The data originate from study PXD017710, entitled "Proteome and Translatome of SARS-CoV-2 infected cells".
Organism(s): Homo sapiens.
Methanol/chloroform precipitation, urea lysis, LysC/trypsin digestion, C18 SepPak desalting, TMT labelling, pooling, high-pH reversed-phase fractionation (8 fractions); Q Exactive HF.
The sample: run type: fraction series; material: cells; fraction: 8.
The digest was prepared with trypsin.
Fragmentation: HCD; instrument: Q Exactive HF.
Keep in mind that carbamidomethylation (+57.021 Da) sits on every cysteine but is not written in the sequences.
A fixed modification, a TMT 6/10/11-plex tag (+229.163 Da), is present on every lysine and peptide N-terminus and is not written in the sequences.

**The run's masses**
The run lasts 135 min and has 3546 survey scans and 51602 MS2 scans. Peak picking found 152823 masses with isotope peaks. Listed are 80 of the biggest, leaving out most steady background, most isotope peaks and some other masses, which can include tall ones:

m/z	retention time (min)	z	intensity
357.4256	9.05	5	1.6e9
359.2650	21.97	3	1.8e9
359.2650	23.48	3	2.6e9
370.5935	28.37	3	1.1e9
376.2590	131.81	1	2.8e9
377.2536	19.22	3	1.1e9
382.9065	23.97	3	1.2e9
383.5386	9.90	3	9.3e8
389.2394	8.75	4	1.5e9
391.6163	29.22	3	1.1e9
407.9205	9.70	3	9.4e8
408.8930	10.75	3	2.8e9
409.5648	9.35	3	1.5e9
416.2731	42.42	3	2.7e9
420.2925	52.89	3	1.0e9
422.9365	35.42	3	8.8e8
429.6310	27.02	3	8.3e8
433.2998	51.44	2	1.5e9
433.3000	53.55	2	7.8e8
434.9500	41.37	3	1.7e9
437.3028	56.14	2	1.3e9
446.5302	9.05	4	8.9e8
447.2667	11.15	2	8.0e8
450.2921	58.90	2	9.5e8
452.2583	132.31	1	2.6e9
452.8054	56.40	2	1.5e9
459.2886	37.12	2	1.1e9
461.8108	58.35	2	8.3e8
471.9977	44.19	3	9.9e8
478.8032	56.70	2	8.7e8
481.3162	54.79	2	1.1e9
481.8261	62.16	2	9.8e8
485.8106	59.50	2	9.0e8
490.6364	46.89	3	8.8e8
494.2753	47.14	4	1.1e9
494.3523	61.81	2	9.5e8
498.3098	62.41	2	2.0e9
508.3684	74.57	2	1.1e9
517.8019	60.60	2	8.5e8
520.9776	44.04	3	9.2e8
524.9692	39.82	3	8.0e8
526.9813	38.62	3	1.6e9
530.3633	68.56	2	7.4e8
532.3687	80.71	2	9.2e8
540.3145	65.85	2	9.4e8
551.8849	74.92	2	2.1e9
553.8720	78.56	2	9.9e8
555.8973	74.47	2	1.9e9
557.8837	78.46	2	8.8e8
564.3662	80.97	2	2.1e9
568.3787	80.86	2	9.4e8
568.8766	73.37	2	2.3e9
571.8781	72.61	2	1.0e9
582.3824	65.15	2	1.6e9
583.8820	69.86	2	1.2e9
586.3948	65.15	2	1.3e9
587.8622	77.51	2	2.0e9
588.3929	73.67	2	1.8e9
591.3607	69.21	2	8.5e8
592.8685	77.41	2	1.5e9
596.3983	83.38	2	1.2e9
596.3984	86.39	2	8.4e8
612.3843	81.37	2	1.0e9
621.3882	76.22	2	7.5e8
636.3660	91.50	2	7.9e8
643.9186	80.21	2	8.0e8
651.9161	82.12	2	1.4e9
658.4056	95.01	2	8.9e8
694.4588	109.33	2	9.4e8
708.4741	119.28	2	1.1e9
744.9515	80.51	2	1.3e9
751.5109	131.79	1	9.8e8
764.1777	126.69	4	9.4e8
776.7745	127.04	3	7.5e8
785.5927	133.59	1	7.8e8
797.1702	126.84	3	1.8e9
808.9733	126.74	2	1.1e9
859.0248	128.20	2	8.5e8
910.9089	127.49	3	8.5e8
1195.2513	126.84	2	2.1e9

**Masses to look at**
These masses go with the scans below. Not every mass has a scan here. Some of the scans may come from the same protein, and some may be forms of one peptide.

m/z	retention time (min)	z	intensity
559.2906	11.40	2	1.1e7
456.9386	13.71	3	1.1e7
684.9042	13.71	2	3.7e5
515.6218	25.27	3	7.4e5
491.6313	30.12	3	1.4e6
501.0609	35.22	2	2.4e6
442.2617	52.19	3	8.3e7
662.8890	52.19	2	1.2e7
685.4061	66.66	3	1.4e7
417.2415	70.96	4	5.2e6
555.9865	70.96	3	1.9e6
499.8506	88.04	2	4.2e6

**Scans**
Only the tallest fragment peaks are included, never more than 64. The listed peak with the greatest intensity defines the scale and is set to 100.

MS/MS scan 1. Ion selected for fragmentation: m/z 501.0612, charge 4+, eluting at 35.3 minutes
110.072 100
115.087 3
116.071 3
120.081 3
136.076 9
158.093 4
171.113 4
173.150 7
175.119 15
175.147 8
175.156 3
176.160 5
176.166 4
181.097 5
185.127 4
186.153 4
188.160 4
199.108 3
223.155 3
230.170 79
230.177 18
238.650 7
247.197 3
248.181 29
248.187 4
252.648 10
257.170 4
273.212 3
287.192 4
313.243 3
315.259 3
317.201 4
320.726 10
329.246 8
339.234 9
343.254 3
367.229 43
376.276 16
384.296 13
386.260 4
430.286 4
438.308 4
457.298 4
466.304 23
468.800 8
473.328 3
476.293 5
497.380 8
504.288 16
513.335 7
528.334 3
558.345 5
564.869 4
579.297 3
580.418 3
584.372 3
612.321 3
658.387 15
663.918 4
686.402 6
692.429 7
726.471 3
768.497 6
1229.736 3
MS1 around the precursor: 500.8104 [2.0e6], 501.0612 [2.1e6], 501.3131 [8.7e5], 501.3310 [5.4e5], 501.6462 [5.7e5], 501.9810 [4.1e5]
Proposed peptide: HHLGPTLKPTLATR selected as M+1
Confidence: secure
Source protein: Isoform 11 of Methyl-CpG-binding domain protein 1 (MBD1, Q9UIS9-11) (or a close relative)
Fragment ions:
ion	m/z
Imm-H	110.072
y1-NH3	158.093
y1	175.119
whole tag	230.170
b2++	252.648
a1	339.234
b1	367.229
a2	476.293
b2	504.288
y8++	564.869
y6	658.387
y10++	663.918
y11++	692.429

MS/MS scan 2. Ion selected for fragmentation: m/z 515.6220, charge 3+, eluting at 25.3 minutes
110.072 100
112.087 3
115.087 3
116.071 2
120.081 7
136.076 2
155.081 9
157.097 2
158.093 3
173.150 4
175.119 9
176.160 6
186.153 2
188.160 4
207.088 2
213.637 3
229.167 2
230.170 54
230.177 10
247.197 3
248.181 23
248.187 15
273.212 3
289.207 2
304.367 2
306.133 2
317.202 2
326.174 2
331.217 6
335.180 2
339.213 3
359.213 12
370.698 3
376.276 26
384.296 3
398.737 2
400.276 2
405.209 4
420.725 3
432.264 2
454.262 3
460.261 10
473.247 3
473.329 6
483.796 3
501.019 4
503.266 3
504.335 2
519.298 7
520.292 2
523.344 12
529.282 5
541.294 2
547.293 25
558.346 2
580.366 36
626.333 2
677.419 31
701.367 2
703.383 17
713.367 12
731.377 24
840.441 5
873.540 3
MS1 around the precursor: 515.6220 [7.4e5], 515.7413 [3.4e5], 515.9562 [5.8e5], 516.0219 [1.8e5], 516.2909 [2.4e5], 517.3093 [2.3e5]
Proposed peptide: ETSPSHPGFK
Confidence: secure
Source protein: Transforming acidic coiled-coil-containing protein 2 (TACC2, O95359)
Fragment ions:
ion	m/z
Imm-H	110.072
Imm-F	120.081
PG internal	155.081
whole tag	230.170
a1	331.217
y4++	339.213
b1	359.213
y1	376.276
a2	432.264
b2	460.261
a3	519.298
y2	523.344
b3-H2O	529.282
b3	547.293
y3	580.366
b4-H2O	626.333
y4	677.419
a5	703.383
b5-H2O	713.367
b5	731.377

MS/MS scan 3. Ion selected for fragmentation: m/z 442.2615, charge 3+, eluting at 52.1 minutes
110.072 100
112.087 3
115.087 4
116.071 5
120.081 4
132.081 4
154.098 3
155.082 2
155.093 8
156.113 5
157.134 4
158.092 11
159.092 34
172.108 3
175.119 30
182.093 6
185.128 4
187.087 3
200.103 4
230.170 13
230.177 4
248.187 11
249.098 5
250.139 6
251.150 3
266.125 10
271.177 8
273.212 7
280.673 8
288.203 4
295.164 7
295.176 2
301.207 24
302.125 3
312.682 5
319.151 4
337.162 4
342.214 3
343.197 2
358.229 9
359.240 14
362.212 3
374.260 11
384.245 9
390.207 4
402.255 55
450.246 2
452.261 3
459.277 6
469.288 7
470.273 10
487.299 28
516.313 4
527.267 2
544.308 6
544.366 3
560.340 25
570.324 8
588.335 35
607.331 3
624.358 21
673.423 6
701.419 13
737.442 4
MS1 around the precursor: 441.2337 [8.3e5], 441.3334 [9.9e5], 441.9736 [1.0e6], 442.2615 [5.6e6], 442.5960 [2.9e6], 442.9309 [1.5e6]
Proposed peptide: ATWLHQALR
Confidence: secure
Source protein: C-terminal-binding protein 1 (CTBP1, Q13363)
Fragment ions:
ion	m/z
Imm-H	110.072
Imm-R-NH3	112.087
AL-CO internal	157.134
y1-NH3	158.092
Imm-W	159.092
QA-CO internal	172.108
y1	175.119
AL internal	185.128
QA internal	200.103
whole tag	230.170
LH internal	251.150
HQ internal	266.125
y2-NH3	271.177
a1	273.212
y2	288.203
b1	301.207
y5++	312.682
HQA internal	337.162
y3-NH3	342.214
y3	359.240
a2	374.260
b2-H2O	384.245
b2	402.255
LHQA internal	450.246
y4-H2O	469.288
y4-NH3	470.273
y4	487.299
a3	560.340
b3-H2O	570.324
b3	588.335
y5-NH3	607.331
y5	624.358
a4	673.423
b4	701.419
y6	737.442

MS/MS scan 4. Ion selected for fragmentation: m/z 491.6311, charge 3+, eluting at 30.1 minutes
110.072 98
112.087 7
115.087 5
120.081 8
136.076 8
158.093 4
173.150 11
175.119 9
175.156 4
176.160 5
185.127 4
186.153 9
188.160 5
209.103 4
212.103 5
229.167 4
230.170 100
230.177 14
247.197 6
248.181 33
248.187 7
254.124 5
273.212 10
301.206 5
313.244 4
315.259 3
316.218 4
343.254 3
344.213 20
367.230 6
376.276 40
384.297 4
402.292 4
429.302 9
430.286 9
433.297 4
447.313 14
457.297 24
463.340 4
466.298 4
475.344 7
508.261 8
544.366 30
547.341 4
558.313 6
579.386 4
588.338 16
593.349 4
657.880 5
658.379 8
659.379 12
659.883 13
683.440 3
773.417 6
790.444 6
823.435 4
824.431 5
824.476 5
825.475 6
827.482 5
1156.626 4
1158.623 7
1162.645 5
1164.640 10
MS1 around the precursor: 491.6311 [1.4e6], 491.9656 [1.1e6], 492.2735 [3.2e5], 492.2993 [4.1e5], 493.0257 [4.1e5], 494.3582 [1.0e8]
Proposed peptide: NLMANRPAK
Confidence: secure
Source protein: Adenomatous polyposis coli protein (APC, P25054)
Fragment ions:
ion	m/z
Imm-R-NH3	112.087
whole tag	230.170
a1	316.218
b1	344.213
y1	376.276
a2	429.302
y2-NH3	430.286
y2	447.313
b2	457.297
y3	544.366
b3	588.338
b4	659.379
y4-NH3	683.440
b5	773.417

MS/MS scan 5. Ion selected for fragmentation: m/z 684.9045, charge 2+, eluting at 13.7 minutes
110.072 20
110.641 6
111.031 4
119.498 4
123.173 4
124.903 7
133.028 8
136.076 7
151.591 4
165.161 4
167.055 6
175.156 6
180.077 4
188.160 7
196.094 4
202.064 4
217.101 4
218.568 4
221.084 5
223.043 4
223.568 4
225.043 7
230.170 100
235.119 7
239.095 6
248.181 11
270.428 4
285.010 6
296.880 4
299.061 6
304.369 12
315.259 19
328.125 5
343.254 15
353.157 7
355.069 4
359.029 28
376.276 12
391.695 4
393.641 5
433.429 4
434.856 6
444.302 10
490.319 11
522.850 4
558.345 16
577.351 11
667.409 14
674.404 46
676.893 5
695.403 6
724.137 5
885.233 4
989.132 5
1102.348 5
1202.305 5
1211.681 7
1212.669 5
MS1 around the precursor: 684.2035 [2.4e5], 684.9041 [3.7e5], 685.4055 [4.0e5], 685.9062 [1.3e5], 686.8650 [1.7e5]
Proposed peptide: ITNHPSNK
Confidence: secure
Source protein: Methyl-CpG-binding domain protein 3 (MBD3, O95983)
Fragment ions:
ion	m/z
Imm-H	110.072
whole tag	230.170
a1	315.259
b1	343.254
TNH internal	353.157
y1	376.276
b2	444.302
y2	490.319
b3	558.345
y3	577.351
a4	667.409
y4	674.404
b4	695.403

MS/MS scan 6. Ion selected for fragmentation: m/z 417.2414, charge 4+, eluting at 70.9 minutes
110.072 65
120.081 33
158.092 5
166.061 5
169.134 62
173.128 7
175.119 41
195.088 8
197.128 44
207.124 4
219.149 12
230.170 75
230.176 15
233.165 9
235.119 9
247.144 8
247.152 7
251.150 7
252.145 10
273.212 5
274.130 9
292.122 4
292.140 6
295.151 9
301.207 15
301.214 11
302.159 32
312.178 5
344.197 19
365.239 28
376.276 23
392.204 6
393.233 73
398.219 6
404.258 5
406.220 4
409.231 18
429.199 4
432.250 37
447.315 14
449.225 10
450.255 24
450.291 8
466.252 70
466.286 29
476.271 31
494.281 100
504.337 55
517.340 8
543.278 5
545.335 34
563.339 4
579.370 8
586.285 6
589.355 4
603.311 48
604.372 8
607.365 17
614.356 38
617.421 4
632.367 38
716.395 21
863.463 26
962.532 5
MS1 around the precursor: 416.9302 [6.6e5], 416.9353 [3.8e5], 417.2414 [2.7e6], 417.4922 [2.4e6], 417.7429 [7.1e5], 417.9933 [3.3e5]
Proposed peptide: YTLPVFLHGPHR
Confidence: secure
Source protein: Mitochondrial coenzyme A diphosphatase NUDT8 (NUDT8, Q8WV74)
Fragment ions:
ion	m/z
Imm-H	110.072
Imm-F	120.081
y1-NH3	158.092
PV-CO internal	169.134
y1	175.119
HG internal	195.088
PV internal	197.128
PH-CO internal	207.124
VF-CO internal	219.149
whole tag	230.170
PH internal	235.119
VF internal	247.144
LH internal	251.150
HGP internal	292.140
y2-NH3	295.151
y5++	302.159
y2	312.178
PVF internal	344.197
a1	365.239
y3-NH3	392.204
b1	393.233
FLH internal	398.219
y3	409.231
HGPH internal	429.199
y4-NH3	449.225
y4	466.252
a2	466.286
b2-H2O	476.271
b2	494.281
a3	579.370
y5-NH3	586.285
b3-H2O	589.355
y5	603.311
b3	607.365
y6	716.395
y7	863.463
y8	962.532

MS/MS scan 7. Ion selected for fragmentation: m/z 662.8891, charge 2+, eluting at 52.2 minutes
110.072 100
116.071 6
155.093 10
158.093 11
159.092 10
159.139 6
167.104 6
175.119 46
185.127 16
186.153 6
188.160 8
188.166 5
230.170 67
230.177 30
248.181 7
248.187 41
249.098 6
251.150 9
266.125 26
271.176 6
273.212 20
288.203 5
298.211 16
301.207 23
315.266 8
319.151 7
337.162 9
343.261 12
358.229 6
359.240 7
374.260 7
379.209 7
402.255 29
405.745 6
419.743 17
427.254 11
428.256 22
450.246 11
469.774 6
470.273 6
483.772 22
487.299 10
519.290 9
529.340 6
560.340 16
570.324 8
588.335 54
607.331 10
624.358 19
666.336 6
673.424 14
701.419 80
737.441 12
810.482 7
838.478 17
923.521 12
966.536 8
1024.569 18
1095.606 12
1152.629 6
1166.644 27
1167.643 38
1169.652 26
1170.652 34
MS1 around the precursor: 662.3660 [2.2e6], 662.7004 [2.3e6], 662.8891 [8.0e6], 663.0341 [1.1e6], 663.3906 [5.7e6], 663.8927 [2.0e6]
Same neutral mass as scan 3, at another charge and at about the same time. The peaks in common include that scan's b3, b4, y1, y2, y3, y4, y5 and y6.
Proposed peptide: ATWLHQALR
Confidence: secure
Source protein: C-terminal-binding protein 1 (CTBP1, Q13363)
Fragment ions:
ion	m/z
Imm-H	110.072
y1-NH3	158.093
Imm-W	159.092
y1	175.119
AL internal	185.127
whole tag	230.170
LH internal	251.150
HQ internal	266.125
y2-NH3	271.176
a1	273.212
y2	288.203
b1	301.207
HQA internal	337.162
y3	359.240
a2	374.260
LHQ internal	379.209
b2	402.255
b5++	419.743
LHQA internal	450.246
y4-NH3	470.273
b6++	483.772
y4	487.299
b7++	519.290
a3	560.340
b3-H2O	570.324
b3	588.335
y5-NH3	607.331
y5	624.358
a4	673.424
b4	701.419
y6	737.441
a5	810.482
b5	838.478
y7	923.521
b6	966.536
y8	1024.569

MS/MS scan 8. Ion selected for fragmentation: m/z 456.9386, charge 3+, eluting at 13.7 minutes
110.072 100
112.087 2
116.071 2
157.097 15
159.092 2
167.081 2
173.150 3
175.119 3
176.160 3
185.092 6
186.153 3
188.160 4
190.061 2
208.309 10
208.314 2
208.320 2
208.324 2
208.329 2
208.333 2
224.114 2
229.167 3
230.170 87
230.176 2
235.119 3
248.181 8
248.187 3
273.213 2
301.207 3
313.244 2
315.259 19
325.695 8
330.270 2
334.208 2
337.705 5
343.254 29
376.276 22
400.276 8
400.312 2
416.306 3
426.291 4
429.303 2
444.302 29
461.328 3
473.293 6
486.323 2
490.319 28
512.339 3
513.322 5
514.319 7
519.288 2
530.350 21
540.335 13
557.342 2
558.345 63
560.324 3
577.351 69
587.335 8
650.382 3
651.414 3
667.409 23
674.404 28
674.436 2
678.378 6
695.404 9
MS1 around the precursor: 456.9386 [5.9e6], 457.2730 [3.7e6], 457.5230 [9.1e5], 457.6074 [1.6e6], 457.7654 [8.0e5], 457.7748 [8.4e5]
The same neutral mass as scan 5, at another charge and at about the same time. Recurring here: that scan's b1, b2, b3, b4, y1, y2, y3 and y4.
Proposed peptide: ITNHPSNK
Confidence: secure
Source protein: Methyl-CpG-binding domain protein 3 (MBD3, O95983)
Fragment ions:
ion	m/z
Imm-H	110.072
PS-CO internal	157.097
PS-H2O internal	167.081
PS internal	185.092
whole tag	230.170
HP internal	235.119
a1	315.259
y4++	337.705
b1	343.254
y1	376.276
a2	416.306
b2-H2O	426.291
b2	444.302
y2-NH3	473.293
y2	490.319
a3	530.350
b3-H2O	540.335
b3	558.345
y3-NH3	560.324
y3	577.351
a4	667.409
y4	674.404
b4-NH3	678.378
b4	695.404

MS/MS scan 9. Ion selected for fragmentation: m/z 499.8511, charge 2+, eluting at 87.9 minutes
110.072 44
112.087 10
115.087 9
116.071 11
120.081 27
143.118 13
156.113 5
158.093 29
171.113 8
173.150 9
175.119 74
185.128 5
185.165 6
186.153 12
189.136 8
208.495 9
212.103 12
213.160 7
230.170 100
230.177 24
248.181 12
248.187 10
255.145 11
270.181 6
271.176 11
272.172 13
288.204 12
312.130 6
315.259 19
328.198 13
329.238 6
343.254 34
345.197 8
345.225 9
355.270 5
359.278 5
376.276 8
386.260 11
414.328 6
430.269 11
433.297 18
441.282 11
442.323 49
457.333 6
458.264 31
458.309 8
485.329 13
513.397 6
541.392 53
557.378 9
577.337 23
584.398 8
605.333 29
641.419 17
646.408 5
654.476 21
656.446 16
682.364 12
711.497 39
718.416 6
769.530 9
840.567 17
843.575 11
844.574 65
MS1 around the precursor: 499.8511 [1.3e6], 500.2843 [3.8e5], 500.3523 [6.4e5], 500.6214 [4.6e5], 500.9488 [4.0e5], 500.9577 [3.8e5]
Proposed peptide: LVVLGIR
Confidence: probable
Fragment ions:
ion	m/z
Imm-R-NH3	112.087
y1-NH3	158.093
y1	175.119
whole tag	230.170
VLG internal	270.181
y2-NH3	271.176
y2	288.204
a1	315.259
y3-NH3	328.198
b1	343.254
y3	345.225
a2	414.328
y4-NH3	441.282
b2	442.323
y4	458.309
a3	513.397
b3	541.392
y5	557.378
b4	654.476
y6	656.446
b5	711.497

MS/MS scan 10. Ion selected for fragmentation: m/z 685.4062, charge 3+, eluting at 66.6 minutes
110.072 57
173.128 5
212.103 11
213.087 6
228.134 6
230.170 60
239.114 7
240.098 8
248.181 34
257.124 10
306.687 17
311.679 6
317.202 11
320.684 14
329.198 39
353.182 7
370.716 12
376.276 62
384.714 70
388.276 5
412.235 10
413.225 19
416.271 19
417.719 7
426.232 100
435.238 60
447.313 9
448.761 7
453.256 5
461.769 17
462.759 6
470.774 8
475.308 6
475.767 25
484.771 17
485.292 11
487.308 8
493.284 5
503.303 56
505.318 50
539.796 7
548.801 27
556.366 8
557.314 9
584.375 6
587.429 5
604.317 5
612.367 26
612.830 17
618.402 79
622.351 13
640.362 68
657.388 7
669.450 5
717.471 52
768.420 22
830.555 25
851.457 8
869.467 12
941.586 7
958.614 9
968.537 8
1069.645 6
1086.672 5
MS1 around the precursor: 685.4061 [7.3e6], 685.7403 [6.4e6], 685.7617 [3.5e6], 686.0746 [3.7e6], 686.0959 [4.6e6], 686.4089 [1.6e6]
Proposed peptide: SVSHQTVQQLVLEK
Confidence: secure
Source protein: Transforming acidic coiled-coil-containing protein 2 (TACC2, O95359)
Fragment ions:
ion	m/z
Imm-H	110.072
VQ internal	228.134
whole tag	230.170
QQ internal	257.124
b4-H2O++	311.679
b1	317.202
b4++	320.684
y1	376.276
b5++	384.714
a2	388.276
b2	416.271
b6-H2O++	426.232
b6++	435.238
a3	475.308
b7-H2O++	475.767
b7++	484.771
b3-H2O	485.292
y2-H2O	487.308
b3	503.303
y2	505.318
b8-H2O++	539.796
b8++	548.801
y8-H2O++	584.375
b9-NH3++	604.317
a4	612.367
b9++	612.830
y3	618.402
b4-H2O	622.351
b4	640.362
y4	717.471
b5	768.420
y5	830.555
b6-H2O	851.457
b6	869.467
y6-NH3	941.586
y6	958.614
b7	968.537
y7-NH3	1069.645
y7	1086.672

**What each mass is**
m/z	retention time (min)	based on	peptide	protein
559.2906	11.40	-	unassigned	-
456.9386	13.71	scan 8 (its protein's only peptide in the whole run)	ITNHPSNK	MBD3 (rests on one peptide)
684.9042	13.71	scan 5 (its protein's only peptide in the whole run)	ITNHPSNK	MBD3 (rests on one peptide)
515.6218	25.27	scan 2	ETSPSHPGFK	TACC2
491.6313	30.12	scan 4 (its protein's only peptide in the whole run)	NLMANRPAK	APC (rests on one peptide)
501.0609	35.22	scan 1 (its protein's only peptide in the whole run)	HHLGPTLKPTLATR selected as M+1	MBD1 (or a close relative) (rests on one peptide)
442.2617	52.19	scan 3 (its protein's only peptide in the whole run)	ATWLHQALR	CTBP1 (rests on one peptide)
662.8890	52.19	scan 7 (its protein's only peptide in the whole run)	ATWLHQALR	CTBP1 (rests on one peptide)
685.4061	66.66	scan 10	SVSHQTVQQLVLEK	TACC2
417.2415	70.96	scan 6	YTLPVFLHGPHR	NUDT8
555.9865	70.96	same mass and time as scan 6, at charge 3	YTLPVFLHGPHR	NUDT8
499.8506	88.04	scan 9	LVVLGIR	-

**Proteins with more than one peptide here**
- Scans 2 and 10: 2 peptides of Transforming acidic coiled-coil-containing protein 2 (TACC2, O95359). These scans cover residues 857-866 and 2805-2818 of its 2948 residues.